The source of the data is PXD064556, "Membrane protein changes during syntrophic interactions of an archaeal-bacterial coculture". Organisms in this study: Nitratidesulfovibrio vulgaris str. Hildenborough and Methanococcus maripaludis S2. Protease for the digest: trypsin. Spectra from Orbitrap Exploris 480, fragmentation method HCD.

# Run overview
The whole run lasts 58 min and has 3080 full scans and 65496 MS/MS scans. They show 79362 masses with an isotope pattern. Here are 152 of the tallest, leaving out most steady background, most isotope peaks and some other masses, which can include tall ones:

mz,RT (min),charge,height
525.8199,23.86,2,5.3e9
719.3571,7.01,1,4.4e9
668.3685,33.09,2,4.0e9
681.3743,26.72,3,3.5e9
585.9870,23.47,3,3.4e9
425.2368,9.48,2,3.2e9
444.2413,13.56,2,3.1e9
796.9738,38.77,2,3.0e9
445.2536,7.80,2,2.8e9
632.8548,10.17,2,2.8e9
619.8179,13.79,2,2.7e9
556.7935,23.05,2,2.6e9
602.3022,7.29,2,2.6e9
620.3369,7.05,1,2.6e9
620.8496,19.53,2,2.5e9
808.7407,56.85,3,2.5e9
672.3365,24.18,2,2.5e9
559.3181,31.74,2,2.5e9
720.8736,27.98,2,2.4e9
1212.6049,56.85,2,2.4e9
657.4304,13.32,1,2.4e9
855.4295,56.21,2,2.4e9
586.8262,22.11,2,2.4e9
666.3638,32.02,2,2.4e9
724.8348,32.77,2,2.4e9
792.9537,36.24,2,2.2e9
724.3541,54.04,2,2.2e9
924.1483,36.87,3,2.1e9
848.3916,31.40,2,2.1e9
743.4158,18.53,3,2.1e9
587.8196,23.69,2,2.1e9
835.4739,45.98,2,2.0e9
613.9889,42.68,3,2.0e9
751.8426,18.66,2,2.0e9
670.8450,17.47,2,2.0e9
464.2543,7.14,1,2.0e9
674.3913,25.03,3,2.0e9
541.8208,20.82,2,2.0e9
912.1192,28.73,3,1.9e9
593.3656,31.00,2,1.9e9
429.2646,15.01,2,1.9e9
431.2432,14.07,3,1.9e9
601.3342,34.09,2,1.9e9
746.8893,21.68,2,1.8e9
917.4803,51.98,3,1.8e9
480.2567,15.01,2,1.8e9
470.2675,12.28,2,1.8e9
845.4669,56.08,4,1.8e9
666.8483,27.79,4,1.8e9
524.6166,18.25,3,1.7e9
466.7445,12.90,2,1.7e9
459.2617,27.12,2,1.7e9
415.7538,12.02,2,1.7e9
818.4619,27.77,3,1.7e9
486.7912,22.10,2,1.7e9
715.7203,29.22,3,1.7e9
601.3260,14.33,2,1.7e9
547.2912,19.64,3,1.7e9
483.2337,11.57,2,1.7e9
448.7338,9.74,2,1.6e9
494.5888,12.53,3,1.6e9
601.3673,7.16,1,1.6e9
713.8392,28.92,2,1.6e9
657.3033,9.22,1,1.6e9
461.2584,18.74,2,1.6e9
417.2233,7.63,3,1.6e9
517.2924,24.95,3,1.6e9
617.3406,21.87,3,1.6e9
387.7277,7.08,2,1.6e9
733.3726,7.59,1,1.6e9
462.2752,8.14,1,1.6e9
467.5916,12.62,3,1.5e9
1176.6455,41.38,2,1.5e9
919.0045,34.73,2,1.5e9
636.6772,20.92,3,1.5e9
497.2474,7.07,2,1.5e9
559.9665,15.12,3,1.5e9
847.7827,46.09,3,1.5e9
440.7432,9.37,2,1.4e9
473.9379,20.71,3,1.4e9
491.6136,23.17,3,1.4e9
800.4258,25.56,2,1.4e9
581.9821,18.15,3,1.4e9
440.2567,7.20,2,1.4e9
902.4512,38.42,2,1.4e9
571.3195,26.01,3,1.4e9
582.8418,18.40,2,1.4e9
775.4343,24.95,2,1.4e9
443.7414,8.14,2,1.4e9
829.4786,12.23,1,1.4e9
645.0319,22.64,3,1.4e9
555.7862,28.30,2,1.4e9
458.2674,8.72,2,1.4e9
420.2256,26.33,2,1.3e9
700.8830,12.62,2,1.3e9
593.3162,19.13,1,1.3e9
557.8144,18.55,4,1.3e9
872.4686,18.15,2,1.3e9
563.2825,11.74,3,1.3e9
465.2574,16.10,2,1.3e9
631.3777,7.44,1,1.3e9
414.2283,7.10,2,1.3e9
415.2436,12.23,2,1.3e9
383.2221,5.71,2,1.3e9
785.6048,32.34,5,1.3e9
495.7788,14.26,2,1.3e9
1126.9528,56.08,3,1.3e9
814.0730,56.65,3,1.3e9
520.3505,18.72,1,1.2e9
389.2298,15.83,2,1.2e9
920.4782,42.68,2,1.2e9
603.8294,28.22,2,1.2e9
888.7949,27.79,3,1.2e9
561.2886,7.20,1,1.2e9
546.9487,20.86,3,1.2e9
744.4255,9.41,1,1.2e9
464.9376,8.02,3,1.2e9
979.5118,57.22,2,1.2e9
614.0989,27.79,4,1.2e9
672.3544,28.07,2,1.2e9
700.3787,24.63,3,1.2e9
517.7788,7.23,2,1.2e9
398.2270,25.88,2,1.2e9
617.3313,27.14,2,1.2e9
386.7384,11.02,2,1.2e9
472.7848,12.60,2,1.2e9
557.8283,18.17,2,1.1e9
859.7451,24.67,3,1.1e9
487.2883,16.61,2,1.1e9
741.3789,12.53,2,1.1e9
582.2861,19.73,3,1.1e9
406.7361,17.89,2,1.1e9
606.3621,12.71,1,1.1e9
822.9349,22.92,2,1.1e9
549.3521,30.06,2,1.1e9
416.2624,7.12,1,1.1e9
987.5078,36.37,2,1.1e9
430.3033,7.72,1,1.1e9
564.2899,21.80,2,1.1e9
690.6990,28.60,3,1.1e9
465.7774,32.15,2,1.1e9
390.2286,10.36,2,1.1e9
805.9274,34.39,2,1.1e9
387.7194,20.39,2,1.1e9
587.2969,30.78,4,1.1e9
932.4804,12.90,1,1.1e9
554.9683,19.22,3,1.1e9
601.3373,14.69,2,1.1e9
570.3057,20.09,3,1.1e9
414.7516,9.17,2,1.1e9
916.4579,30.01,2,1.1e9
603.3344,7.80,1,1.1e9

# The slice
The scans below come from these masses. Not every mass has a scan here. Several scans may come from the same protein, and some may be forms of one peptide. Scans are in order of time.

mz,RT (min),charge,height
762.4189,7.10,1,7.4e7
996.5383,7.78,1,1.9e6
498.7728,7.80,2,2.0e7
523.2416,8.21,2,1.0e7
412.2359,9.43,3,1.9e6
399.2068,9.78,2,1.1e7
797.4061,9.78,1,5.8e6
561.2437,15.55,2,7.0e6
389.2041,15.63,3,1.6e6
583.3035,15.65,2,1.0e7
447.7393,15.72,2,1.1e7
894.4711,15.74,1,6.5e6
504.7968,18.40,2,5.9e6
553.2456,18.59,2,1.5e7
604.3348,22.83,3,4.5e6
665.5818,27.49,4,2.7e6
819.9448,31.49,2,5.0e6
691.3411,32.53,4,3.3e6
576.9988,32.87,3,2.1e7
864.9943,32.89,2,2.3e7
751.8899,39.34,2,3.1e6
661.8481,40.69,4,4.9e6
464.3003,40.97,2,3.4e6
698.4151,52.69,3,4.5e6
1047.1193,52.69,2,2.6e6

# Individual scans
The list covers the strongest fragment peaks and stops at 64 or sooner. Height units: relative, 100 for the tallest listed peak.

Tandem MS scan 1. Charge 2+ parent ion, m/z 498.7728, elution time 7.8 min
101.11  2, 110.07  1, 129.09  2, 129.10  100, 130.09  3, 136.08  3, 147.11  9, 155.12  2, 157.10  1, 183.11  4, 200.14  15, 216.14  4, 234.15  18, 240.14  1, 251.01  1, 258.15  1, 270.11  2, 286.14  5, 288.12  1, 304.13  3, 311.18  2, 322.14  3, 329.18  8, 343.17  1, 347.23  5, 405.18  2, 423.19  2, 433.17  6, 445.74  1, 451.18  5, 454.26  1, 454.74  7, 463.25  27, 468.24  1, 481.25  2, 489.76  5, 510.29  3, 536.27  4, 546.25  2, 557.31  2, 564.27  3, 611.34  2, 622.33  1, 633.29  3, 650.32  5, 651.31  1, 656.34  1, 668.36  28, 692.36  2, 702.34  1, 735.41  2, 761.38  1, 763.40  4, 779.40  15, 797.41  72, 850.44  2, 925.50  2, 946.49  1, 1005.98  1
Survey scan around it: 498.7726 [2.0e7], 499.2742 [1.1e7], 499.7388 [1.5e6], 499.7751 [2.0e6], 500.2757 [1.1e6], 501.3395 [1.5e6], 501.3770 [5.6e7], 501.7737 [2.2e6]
First choice: AKEGTYISK
Assignment confidence: 0.99
Fragment matches:
101.11  Imm-K
129.10  y1-H2O
130.09  y1-NH3
136.08  Imm-Y
147.11  y1
183.11  b2-NH3
200.14  b2
216.14  y2-H2O
234.15  y2
240.14  internal KE-H2O
258.15  internal KE
270.11  internal EGT-H2O
288.12  internal EGT
304.13  internal GTY-H2O
322.14  internal GTY
329.18  b3
347.23  y3
451.18  internal EGTY
454.74  y8-NH3++
463.25  y8++
489.76  prec-H2O++
510.29  y4
611.34  y5
633.29  b6-NH3
650.32  b6
668.36  y6
763.40  b7
779.40  y7-H2O
797.41  y7
925.50  y8

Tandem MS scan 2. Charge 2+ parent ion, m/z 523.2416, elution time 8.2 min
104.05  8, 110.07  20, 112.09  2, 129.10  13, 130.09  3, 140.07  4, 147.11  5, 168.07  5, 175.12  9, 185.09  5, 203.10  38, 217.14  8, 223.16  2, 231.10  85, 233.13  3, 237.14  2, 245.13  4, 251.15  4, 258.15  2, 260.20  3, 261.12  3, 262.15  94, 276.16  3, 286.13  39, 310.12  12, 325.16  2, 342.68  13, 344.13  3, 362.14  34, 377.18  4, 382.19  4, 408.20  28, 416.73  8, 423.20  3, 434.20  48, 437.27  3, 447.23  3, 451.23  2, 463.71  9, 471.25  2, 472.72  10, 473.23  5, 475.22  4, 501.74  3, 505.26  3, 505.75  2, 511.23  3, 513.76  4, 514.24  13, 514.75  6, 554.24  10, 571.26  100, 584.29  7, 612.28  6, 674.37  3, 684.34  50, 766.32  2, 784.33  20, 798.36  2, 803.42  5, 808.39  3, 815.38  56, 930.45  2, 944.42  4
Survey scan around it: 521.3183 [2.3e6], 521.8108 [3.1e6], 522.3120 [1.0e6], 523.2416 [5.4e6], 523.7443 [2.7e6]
First choice: TEMLHGDSR
Assignment confidence: 0.99
Fragment matches:
104.05  Imm-M
110.07  Imm-H
112.09  Imm-R-NH3
175.12  y1
203.10  a2
223.16  internal LH-CO
231.10  b2
245.13  y2-NH3
251.15  internal LH
262.15  y2
286.13  y5++
310.12  internal HGD
342.68  y6++
344.13  b3-H2O
362.14  b3
377.18  y3
382.19  internal MLH
408.20  y7++
423.20  internal LHGD
434.20  y4
447.23  a4
463.71  y8-H2O++
472.72  y8++
475.22  b4
554.24  y5-NH3
571.26  y5
584.29  a5
612.28  b5
684.34  y6
766.32  b7-H2O
784.33  b7
798.36  y7-NH3
815.38  y7
944.42  y8

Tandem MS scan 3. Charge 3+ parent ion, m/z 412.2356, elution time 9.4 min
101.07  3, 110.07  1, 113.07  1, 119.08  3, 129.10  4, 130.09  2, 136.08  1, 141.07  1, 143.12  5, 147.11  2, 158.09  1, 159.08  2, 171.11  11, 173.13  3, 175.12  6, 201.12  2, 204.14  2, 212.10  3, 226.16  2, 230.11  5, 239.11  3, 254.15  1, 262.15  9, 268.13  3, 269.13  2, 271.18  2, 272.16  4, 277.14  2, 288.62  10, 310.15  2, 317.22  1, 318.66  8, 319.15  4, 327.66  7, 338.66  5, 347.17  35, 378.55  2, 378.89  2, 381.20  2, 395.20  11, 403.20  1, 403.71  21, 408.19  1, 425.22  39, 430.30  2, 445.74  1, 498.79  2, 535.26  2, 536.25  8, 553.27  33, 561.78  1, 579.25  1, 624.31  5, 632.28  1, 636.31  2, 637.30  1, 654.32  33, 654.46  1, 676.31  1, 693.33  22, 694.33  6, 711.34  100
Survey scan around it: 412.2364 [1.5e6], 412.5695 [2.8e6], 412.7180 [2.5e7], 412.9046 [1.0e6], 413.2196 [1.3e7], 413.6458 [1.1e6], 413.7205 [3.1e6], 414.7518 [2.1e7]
First choice: unassigned

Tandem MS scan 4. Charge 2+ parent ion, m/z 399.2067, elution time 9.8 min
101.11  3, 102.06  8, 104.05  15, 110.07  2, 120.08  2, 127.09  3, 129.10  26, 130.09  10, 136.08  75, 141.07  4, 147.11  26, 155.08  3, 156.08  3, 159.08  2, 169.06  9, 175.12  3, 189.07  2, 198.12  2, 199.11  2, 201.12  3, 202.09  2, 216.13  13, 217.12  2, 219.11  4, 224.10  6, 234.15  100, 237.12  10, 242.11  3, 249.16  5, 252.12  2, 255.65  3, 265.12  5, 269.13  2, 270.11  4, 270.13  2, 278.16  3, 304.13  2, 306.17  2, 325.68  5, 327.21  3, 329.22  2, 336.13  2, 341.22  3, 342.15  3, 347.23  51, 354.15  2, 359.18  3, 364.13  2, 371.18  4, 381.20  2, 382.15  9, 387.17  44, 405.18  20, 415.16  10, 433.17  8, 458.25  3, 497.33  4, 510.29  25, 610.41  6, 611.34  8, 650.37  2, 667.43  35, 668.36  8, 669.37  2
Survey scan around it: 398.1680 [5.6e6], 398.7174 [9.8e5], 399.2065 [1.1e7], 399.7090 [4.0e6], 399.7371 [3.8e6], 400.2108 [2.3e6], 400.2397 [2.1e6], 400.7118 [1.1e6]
Relative to scan 1, this peptide measures about 199.13 Da lighter. Recurring here: that scan's y1, y2, y3, y4, y5 and y6.
First choice: EGTYISK
Assignment confidence: 0.98
Fragment matches:
101.11  Imm-K
102.06  a1
129.10  y1-H2O
130.09  y1-NH3
136.08  Imm-Y
147.11  y1
159.08  a2
169.06  b2-H2O
201.12  internal IS
216.13  y2-H2O
217.12  y2-NH3
234.15  y2
237.12  internal TY-CO
255.65  y4++
265.12  internal TY
270.11  b3-H2O
306.17  y5++
325.68  y6-H2O++
329.22  y3-H2O
347.23  y3
433.17  b4-H2O
510.29  y4
611.34  y5
668.36  y6
Probably mixed in: MGIRPPK (2+, m/z 399.74): b2 189.07, y3 341.22, b4 458.25, y5 610.41, y6 667.43

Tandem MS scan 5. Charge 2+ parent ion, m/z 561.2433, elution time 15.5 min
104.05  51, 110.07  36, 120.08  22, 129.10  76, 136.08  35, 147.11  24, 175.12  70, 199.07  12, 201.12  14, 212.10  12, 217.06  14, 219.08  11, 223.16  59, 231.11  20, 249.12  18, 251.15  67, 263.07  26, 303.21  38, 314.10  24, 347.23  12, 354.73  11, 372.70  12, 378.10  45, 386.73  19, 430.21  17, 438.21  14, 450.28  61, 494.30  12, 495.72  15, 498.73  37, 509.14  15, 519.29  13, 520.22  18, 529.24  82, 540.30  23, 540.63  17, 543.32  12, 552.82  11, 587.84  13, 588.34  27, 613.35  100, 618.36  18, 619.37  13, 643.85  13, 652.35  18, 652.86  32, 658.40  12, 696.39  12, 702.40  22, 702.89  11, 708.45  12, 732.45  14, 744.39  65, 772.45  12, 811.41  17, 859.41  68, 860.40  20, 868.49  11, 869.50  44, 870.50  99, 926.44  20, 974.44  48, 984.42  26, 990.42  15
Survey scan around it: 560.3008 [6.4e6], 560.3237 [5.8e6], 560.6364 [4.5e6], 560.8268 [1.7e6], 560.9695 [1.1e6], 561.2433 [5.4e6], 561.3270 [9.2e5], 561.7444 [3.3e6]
First choice: M[Oxidation]DDMYFKR
Assignment confidence: 0.99
Fragment matches:
104.05  Imm-M
120.08  Imm-F
136.08  Imm-Y
175.12  y1
199.07  b2-CH4SO
263.07  b2
303.21  y2
314.10  b3-CH4SO
372.70  y5++
378.10  b3
430.21  y6++
450.28  y3
509.14  b4
529.24  prec-CH4SO++
613.35  y4
744.39  y5
859.41  y6
974.44  y7

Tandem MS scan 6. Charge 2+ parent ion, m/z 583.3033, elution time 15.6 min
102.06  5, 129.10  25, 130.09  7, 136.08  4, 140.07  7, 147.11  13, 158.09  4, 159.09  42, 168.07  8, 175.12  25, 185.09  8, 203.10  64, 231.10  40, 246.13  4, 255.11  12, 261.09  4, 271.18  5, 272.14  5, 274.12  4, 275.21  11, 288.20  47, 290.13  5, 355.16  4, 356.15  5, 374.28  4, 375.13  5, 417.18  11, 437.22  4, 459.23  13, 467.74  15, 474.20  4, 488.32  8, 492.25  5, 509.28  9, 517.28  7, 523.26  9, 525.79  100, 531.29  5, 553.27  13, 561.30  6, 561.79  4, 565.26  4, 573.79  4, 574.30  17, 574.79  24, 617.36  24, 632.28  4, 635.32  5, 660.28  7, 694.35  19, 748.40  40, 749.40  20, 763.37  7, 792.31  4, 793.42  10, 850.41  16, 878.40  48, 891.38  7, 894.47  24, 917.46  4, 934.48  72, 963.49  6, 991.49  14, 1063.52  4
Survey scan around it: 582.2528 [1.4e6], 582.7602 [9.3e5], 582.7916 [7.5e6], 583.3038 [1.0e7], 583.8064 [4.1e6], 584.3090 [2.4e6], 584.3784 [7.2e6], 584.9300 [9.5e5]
First choice: DRTVYNELR
Assignment confidence: 0.99
Fragment matches:
102.06  Imm-E
136.08  Imm-Y
158.09  y1-NH3
175.12  y1
255.11  b2-NH3
271.18  y2-NH3
272.14  b2
288.20  y2
356.15  b3-NH3
517.28  y8-NH3++
525.79  y8++
531.29  y4
574.30  prec-H2O++
574.79  prec-NH3++
635.32  b5
694.35  y5
793.42  y6
850.41  a7
878.40  b7
894.47  y7
963.49  a8
991.49  b8

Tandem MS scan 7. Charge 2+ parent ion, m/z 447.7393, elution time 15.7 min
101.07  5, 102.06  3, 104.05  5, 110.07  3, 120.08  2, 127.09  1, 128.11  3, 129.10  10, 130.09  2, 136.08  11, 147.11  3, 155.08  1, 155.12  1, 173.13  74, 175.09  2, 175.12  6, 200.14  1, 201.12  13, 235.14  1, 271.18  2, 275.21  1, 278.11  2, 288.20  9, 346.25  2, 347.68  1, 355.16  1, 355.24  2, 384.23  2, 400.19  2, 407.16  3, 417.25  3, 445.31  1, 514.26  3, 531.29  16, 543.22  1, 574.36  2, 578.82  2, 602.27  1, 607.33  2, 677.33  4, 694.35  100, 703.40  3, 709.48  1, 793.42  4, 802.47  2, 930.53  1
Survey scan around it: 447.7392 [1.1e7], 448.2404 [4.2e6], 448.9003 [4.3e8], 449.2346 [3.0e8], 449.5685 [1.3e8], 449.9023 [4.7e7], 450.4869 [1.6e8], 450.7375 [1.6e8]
Compared with scan 6, the neutral mass is about 271.13 Da lighter. The peaks in common include that scan's y1, y2, y4, y5 and y6.
First choice: TVYNELR
Assignment confidence: 0.99
Fragment matches:
102.06  Imm-E
136.08  Imm-Y
173.13  a2
175.12  y1
201.12  b2
271.18  y2-NH3
278.11  internal YN
288.20  y2
347.68  y5++
407.16  internal YNE
417.25  y3
514.26  y4-NH3
531.29  y4
677.33  y5-NH3
694.35  y5
793.42  y6

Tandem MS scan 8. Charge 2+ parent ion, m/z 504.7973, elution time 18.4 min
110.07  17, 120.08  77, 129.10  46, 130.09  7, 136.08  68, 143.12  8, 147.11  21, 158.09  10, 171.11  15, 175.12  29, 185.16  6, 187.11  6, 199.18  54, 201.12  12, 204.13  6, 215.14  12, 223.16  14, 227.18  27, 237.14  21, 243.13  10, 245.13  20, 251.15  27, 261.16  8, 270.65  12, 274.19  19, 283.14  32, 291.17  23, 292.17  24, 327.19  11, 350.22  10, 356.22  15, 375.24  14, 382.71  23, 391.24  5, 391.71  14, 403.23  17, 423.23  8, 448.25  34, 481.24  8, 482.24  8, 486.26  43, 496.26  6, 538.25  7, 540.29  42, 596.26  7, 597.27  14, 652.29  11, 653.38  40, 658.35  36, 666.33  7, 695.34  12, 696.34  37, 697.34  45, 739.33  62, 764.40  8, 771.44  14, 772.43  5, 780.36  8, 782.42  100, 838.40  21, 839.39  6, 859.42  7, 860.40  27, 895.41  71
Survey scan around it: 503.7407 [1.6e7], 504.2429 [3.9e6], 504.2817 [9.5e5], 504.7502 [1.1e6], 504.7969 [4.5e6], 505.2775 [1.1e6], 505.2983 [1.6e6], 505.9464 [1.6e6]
First choice: LLELHEVR
Assignment confidence: 0.99
Fragment matches:
110.07  Imm-H
158.09  y1-NH3
175.12  y1
199.18  a2
227.18  b2
270.65  y4++
274.19  y2
327.19  y5++
356.22  b3
382.71  y6-H2O++
391.71  y6++
403.23  y3
448.25  y7++
540.29  y4
653.38  y5
782.42  y6
Probably mixed in: LGVSNDFEK (2+, m/z 504.75): y1 147.11, b2 171.11, y4 538.25, y5 652.29, y6 739.33, y7 838.40, y8 895.41

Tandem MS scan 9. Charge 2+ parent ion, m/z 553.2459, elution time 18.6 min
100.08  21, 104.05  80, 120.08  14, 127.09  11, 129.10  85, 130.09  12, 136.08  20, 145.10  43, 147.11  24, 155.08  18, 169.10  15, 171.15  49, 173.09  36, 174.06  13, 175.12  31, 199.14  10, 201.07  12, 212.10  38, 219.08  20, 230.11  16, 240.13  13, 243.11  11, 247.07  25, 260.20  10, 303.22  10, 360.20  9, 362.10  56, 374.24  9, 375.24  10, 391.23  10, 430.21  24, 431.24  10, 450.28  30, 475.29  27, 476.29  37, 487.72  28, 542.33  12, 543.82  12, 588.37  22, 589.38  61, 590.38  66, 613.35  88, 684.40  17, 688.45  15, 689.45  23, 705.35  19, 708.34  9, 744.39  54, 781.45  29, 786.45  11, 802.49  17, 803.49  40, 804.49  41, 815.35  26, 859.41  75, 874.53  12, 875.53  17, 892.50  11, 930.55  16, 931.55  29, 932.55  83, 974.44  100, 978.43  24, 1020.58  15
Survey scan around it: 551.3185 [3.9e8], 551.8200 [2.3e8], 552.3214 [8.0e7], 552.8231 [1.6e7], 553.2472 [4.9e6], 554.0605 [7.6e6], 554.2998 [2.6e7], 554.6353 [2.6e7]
Compared with scan 5, this peptide measures about 15.99 Da lighter. Shared peaks include that scan's y1, y2, y3, y4, y5, y6, y6++ and y7. Moved by the same mass: scan 5's b2 to 247.07, b3 to 362.10.
First choice: MDDMYFKR
Assignment confidence: 0.99
Fragment matches:
104.05  Imm-M
120.08  Imm-F
136.08  Imm-Y
175.12  y1
219.08  a2
247.07  b2
303.22  y2
362.10  b3
430.21  y6++
450.28  y3
487.72  y7++
613.35  y4
744.39  y5
859.41  y6
974.44  y7

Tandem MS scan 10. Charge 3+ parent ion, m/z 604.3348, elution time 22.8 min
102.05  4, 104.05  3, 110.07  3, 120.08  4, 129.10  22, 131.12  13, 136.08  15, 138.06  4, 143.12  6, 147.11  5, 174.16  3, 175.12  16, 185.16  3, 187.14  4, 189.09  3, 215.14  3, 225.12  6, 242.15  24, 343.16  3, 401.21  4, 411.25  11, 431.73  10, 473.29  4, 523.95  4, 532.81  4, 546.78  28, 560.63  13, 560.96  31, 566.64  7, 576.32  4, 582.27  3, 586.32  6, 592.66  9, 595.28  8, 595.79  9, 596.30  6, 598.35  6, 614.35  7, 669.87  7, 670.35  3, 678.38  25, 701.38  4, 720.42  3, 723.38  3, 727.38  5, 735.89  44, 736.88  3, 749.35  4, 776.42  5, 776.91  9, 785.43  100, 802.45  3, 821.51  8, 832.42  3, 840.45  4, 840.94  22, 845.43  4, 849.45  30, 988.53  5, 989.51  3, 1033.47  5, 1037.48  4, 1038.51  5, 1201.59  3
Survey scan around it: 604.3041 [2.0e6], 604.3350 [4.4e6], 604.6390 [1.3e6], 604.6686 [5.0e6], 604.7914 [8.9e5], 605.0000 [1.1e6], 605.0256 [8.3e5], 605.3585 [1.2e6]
First choice: IQVDQYKDTYILRR
Assignment confidence: 0.99
Fragment matches:
136.08  Imm-Y
175.12  y1
225.12  b2-NH3
242.15  b2
343.16  internal QVD
411.25  y6++
523.95  y12+++
532.81  y8++
566.64  y13+++
614.35  y9++
669.87  y10-NH3++
678.38  y10++
727.38  y11-NH3++
735.89  y11++
776.42  y12-H2O++
776.91  y12-NH3++
785.43  y12++
821.51  y6
840.45  y13-H2O++
840.94  y13-NH3++
849.45  y13++

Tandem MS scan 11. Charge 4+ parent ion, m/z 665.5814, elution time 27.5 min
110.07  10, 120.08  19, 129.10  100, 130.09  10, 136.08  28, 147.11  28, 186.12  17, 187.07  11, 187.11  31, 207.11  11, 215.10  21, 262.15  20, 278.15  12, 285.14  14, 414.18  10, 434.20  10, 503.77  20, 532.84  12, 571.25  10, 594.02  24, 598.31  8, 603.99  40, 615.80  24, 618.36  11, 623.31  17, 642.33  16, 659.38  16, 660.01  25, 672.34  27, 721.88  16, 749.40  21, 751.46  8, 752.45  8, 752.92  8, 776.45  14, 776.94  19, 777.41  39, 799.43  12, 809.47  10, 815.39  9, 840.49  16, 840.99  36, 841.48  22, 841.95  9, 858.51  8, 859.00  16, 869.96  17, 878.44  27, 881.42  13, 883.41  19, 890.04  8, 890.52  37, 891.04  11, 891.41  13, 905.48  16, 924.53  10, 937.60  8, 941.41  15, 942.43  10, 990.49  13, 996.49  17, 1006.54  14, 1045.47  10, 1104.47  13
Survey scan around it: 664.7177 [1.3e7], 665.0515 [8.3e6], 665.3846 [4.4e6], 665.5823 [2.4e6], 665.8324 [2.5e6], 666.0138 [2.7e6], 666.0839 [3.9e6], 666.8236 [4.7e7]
Compared with scan 2, this peptide measures about 1613.83 Da heavier. Recurring here: scan 2's y2, y4, y5 and y7.
First choice: FHEALNDGGYLVLGKTEMLHGDSR
Assignment confidence: 0.99
Fragment matches:
110.07  Imm-H
120.08  Imm-F
136.08  Imm-Y
262.15  y2
285.14  b2
414.18  b3
434.20  y4
571.25  y5
615.80  y11++
672.34  y12++
721.88  y13++
815.39  y7
941.41  b9
1045.47  y9
1104.47  b10

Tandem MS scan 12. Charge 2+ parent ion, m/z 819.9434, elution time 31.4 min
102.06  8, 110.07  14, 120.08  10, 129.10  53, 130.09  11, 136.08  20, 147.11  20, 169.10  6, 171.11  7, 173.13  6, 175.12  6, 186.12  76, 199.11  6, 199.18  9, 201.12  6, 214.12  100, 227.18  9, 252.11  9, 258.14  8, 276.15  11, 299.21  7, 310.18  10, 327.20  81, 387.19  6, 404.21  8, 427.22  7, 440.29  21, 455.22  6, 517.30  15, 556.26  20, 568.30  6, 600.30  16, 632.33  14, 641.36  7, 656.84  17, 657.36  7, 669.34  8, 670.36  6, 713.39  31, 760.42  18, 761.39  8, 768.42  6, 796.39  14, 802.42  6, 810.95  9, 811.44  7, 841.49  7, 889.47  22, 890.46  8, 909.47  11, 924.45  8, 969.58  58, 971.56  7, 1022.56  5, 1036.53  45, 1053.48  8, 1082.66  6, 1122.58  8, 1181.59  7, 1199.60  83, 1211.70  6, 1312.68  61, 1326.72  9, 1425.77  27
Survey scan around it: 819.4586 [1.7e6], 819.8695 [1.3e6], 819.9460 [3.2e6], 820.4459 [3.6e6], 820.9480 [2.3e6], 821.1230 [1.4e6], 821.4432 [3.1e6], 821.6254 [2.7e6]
First choice: NVIIYFEKDIQEK
Assignment confidence: 0.99
Fragment matches:
102.06  Imm-E
120.08  Imm-F
129.10  y1-H2O
130.09  y1-NH3
136.08  Imm-Y
147.11  y1
186.12  a2
199.18  internal II-CO
214.12  b2
227.18  internal II
258.14  y2-H2O
276.15  y2
299.21  a3
310.18  b3-NH3
327.20  b3
387.19  y3-NH3
404.21  y3
440.29  b4
517.30  y4
600.30  y9++
632.33  y5
656.84  y10++
713.39  y11++
760.42  y6
811.44  prec-NH3++
889.47  y7
1036.53  y8
1122.58  b9
1181.59  y9-H2O
1199.60  y9
1312.68  y10
1425.77  y11
Probably mixed in: TPIDEIPVEIVERK (2+, m/z 819.46): b2 199.11, b4 427.22, b5 556.26, b6 669.34, y8 969.58, y9 1082.66, y10 1211.70, y11 1326.72

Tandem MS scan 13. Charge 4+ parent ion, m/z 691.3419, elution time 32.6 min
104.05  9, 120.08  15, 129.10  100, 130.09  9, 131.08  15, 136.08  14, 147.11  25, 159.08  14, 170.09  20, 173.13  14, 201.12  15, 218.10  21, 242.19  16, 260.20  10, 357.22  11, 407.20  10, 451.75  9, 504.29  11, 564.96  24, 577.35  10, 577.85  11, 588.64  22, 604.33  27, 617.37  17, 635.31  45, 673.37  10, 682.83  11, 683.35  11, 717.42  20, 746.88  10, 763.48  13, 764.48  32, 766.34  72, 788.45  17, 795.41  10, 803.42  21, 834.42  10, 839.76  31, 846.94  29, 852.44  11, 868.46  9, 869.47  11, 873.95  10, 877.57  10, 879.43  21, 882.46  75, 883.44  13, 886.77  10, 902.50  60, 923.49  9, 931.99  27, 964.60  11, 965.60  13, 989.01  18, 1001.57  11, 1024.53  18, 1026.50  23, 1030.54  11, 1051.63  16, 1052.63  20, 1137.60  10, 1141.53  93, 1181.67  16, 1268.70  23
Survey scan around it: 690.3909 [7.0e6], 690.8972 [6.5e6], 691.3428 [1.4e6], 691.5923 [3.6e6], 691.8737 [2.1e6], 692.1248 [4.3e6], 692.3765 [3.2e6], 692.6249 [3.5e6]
First choice: NMDQDVIDKYFDKLNDKEYQIK
Assignment confidence: 0.90
Fragment matches:
104.05  Imm-M
120.08  Imm-F
129.10  y1-H2O
130.09  y1-NH3
136.08  Imm-Y
147.11  y1
218.10  a2
260.20  y2
839.76  y20+++
852.44  y13++
883.44  y21+++
923.49  y7
1030.54  y16++
1137.60  y18++
Probably mixed in: IKDFLPFDMEK (2+, m/z 691.86): b2 242.19, b3 357.22, y3 407.20, b5 617.37, y6 766.34, y7 879.43, y8 1026.50, y9 1141.53

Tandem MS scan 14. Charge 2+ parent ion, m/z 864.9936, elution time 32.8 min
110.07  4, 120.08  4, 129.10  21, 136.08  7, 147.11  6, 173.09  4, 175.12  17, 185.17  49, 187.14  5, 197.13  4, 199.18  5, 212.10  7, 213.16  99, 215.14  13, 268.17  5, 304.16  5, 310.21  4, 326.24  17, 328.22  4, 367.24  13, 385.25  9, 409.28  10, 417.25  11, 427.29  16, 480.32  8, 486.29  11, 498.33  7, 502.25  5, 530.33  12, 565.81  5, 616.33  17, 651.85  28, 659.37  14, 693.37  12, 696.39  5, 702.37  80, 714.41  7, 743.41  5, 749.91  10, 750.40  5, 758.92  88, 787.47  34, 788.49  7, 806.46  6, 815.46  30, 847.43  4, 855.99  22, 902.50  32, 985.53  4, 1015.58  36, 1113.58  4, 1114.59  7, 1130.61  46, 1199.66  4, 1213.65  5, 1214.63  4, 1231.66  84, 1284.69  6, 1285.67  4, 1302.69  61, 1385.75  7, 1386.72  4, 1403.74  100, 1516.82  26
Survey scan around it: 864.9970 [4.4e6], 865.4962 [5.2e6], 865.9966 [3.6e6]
First choice: VLITATDLDKEILER
Assignment confidence: 0.99
Fragment matches:
173.09  internal TA
175.12  y1
185.17  a2
187.14  internal IT-CO
197.13  internal IT-H2O
213.16  b2
215.14  internal IT
304.16  y2
310.21  internal LIT-H2O
326.24  b3
328.22  internal LIT
409.28  b4-H2O
417.25  y3
427.29  b4
480.32  b5-H2O
498.33  b5
530.33  y4
565.81  y9++
616.33  y10++
651.85  y11++
659.37  y5
693.37  y12-H2O++
696.39  b7-H2O
702.37  y12++
714.41  b7
749.91  y13-H2O++
750.40  y13-NH3++
758.92  y13++
787.47  y6
815.46  y14++
855.99  prec-H2O++
902.50  y7
1015.58  y8
1113.58  y9-NH3
1130.61  y9
1199.66  b11
1213.65  y10-H2O
1214.63  y10-NH3
1231.66  y10
1284.69  y11-H2O
1285.67  y11-NH3
1302.69  y11
1386.72  y12-NH3
1403.74  y12
1516.82  y13

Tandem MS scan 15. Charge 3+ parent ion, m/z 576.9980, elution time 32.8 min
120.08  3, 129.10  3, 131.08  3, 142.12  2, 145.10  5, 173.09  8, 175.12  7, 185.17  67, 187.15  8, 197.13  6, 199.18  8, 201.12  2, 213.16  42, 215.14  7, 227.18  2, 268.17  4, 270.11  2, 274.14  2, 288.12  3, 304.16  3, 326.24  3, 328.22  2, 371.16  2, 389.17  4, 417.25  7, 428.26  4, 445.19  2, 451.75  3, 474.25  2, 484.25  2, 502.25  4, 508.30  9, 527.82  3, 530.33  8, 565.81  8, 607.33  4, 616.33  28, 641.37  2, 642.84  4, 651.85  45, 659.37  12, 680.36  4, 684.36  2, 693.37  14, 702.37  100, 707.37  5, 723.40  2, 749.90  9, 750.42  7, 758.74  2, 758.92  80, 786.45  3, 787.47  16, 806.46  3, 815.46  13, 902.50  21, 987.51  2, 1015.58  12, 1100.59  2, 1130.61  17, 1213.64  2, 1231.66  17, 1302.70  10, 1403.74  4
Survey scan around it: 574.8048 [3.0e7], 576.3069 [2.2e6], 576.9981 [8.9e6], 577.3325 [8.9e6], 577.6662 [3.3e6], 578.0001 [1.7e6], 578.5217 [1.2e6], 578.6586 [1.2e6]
The same neutral mass as scan 14, at another charge and at about the same time. Shared peaks include that scan's y10, y10++, y11, y11++, y12, y12++, y13++ and y14++.
First choice: VLITATDLDKEILER
Assignment confidence: 0.99
Fragment matches:
145.10  internal TA-CO
173.09  internal TA
175.12  y1
185.17  a2
187.15  internal IT-CO
197.13  internal IT-H2O
199.18  internal LI-CO
213.16  b2
215.14  internal IT
227.18  internal LI
270.11  internal ATD-H2O
274.14  internal TAT
288.12  internal ATD
304.16  y2
326.24  b3
328.22  internal LIT
389.17  internal TATD
417.25  y3
445.19  internal TDLD
451.75  y7++
508.30  y8++
530.33  y4
565.81  y9++
607.33  y10-H2O++
616.33  y10++
642.84  y11-H2O++
651.85  y11++
659.37  y5
693.37  y12-H2O++
702.37  y12++
749.90  y13-H2O++
758.92  y13++
787.47  y6
806.46  y14-H2O++
815.46  y14++
902.50  y7
1015.58  y8
1130.61  y9
1213.64  y10-H2O
1231.66  y10
1302.70  y11
1403.74  y12

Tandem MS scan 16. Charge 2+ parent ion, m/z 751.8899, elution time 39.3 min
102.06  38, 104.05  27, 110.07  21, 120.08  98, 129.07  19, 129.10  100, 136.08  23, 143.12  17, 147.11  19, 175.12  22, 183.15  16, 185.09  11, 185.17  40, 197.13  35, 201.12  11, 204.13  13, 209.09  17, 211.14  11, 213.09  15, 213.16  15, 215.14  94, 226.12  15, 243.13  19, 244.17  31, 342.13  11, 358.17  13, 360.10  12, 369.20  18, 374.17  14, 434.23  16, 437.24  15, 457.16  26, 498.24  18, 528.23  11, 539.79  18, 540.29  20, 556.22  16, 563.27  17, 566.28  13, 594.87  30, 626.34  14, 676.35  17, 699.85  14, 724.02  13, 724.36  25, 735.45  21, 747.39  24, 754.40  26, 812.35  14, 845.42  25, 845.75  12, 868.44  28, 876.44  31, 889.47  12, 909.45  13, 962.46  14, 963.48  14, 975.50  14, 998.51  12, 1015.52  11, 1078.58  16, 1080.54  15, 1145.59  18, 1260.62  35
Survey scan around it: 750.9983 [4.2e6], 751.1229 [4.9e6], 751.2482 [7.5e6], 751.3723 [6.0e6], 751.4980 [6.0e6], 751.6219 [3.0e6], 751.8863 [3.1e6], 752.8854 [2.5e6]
First choice: NKDFDEFLAYLK
Assignment confidence: 0.60
Fragment matches:
102.06  Imm-E
120.08  Imm-F
129.10  y1-H2O
136.08  Imm-Y
147.11  y1
226.12  b2-NH3
358.17  b3
998.51  y8
1145.59  y9
1260.62  y10
Probably mixed in: VLEESLKELDDKKMEELVEALETEGK (4+, m/z 751.89): y2 204.13, b2 213.16, y4 434.23, y5 563.27, y6 676.35, y7 747.39, y8 876.44, y9 975.50

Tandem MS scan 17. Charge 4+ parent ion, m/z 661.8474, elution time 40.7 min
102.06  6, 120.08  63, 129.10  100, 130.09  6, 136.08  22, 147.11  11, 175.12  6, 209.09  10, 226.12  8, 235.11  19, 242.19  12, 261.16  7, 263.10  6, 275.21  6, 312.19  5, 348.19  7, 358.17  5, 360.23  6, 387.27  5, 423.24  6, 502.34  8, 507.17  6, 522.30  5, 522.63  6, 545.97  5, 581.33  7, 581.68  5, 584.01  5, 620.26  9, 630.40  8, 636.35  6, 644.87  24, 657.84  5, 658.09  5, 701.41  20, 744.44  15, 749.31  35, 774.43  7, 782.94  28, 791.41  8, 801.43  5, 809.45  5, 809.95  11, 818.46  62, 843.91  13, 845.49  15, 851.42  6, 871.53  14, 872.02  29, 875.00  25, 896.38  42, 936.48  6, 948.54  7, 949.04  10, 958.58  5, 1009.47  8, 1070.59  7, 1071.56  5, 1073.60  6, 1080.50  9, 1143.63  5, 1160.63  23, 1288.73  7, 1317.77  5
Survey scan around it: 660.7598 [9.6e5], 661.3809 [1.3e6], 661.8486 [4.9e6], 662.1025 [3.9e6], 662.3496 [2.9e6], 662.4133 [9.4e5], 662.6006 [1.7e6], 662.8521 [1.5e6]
First choice: NKDFDEFLAYLKSDITNQNLKK
Assignment confidence: 0.99
Fragment matches:
102.06  Imm-E
120.08  Imm-F
129.10  y1-H2O
130.09  y1-NH3
136.08  Imm-Y
147.11  y1
226.12  b2-NH3
235.11  internal AY
242.19  internal LK
261.16  internal FL
263.10  internal DF
275.21  y2
348.19  internal LAY
358.17  b3
423.24  y7++
502.34  y4
507.17  internal DFDE
522.30  y13+++
522.63  y13+++ M+1
545.97  y14+++
620.26  b5
630.40  y5
636.35  y11-NH3++
644.87  y11++
701.41  y12++
744.44  y6
749.31  b6
774.43  y13-NH3++
782.94  y13++
809.45  y14-H2O++
809.95  y14-NH3++
818.46  y14++
843.91  b14++
845.49  y7
875.00  y15++
896.38  b7
948.54  y16++
949.04  y16++ M+1
958.58  y8
1009.47  b8
1070.59  y18++
1073.60  y9
1080.50  b9
1160.63  y10
1288.73  y11

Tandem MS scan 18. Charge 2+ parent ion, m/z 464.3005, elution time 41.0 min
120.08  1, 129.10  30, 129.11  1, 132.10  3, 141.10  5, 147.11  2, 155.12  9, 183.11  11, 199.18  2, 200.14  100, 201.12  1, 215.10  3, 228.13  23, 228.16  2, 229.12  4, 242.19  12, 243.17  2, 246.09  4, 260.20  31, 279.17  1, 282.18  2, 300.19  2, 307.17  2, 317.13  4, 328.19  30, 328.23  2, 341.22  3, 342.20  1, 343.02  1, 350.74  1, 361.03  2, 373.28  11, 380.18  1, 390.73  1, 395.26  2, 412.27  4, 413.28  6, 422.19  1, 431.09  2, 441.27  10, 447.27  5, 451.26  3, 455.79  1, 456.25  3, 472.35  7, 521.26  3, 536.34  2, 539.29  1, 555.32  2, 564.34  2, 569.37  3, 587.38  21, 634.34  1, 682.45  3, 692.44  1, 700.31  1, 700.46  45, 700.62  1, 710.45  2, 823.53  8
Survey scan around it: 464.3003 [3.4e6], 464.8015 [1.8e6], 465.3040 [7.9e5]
First choice: NILDVIKI
Assignment confidence: 0.99
Fragment matches:
132.10  y1
200.14  a2
201.12  internal LD-CO
215.10  internal DV
228.13  b2
229.12  internal LD
242.19  y2-H2O
243.17  y2-NH3
260.20  y2
328.19  internal LDV
341.22  b3
342.20  internal ILD
350.74  y6++
373.28  y3
441.27  internal ILDV
455.79  prec-NH3++
456.25  b4
472.35  y4
555.32  b5
569.37  y5-H2O
587.38  y5
682.45  y6-H2O
700.46  y6

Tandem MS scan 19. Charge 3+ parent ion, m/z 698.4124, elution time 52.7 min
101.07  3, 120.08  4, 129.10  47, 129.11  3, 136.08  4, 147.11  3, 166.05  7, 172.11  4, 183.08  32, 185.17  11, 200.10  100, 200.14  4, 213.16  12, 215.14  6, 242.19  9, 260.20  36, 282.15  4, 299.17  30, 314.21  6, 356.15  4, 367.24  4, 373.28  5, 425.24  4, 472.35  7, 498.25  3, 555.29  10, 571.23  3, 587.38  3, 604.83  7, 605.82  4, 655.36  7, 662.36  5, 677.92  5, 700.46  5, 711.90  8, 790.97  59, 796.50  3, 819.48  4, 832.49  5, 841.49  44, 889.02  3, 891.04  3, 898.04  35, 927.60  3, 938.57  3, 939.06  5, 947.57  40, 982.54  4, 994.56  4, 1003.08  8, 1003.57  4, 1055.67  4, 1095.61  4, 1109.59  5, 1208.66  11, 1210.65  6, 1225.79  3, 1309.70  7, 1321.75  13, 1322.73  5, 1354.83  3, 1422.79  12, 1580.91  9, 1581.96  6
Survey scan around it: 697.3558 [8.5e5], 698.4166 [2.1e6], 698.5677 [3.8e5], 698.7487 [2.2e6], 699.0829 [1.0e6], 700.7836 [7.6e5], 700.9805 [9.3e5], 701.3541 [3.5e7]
Against scan 18, the neutral mass is about 1165.63 Da heavier. The peaks in common include scan 18's y2, y3, y4, y5 and y6.
First choice: AQVITPEEGLKNILDVIKI
Assignment confidence: 0.99
Fragment matches:
101.07  Imm-Q
172.11  a2
183.08  b2-NH3
185.17  internal VI-CO
200.10  b2
213.16  internal VI
215.14  internal IT
242.19  y2-H2O
260.20  y2
282.15  b3-NH3
299.17  b3
314.21  internal VIT
356.15  internal PEE
373.28  y3
472.35  y4
587.38  y5
677.92  y12++
700.46  y6
790.97  y14++
832.49  y15-H2O++
841.49  y15++
889.02  y16-H2O++
898.04  y16++
927.60  y8
938.57  y17-H2O++
939.06  y17-NH3++
947.57  y17++
1003.08  y18-NH3++
1055.67  y9
1225.79  y11
1354.83  y12
1580.91  y14

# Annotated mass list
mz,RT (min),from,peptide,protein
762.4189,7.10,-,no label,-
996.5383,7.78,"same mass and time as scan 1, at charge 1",AKEGTYISK,cheR
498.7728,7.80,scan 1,AKEGTYISK,cheR
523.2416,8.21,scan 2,TEMLHGDSR,cheR
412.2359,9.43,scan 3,no label,-
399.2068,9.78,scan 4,EGTYISK,cheR
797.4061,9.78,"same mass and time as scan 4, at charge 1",EGTYISK,cheR
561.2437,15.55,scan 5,M[Oxidation]DDMYFKR,cheR
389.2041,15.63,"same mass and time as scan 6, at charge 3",DRTVYNELR,cheR
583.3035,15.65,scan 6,DRTVYNELR,cheR
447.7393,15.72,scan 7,TVYNELR,cheR
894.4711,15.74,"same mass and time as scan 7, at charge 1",TVYNELR,cheR
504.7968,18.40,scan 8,LLELHEVR,ExsB family protein (Q6LWW4)
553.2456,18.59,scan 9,MDDMYFKR,cheR
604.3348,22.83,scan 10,IQVDQYKDTYILRR,cheR
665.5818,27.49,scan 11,FHEALNDGGYLVLGKTEMLHGDSR,cheR
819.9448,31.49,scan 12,NVIIYFEKDIQEK,cheR
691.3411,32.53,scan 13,NMDQDVIDKYFDKLNDKEYQIK,cheR
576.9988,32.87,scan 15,VLITATDLDKEILER,cheR
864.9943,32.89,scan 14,VLITATDLDKEILER,cheR
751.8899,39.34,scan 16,NKDFDEFLAYLK (uncertain),"ExsB family protein (Q6LWW4), if the peptide is right"
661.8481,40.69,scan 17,NKDFDEFLAYLKSDITNQNLKK,ExsB family protein (Q6LWW4)
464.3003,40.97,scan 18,NILDVIKI,ExsB family protein (Q6LWW4)
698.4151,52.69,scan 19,AQVITPEEGLKNILDVIKI,ExsB family protein (Q6LWW4)
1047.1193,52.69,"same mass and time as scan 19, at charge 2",AQVITPEEGLKNILDVIKI,ExsB family protein (Q6LWW4)

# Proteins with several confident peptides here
- Scans 1, 2, 4, 5, 6, 7, 9, 10, 11, 12, 13, 14 and 15: 11 peptides of protein-glutamate O-methyltransferase (cheR, Q6LYQ8). These scans cover residues 1-8, 19-32, 76-84, 133-156, 160-181, 211-223 and 228-251 of its 270 residues.
- Scans 8, 17, 18 and 19: 4 peptides of ExsB family protein (MMP1590, Q6LWW4). These scans cover residues 34-63 and 243-261 of its 261 residues. Scan 16 may belong here too.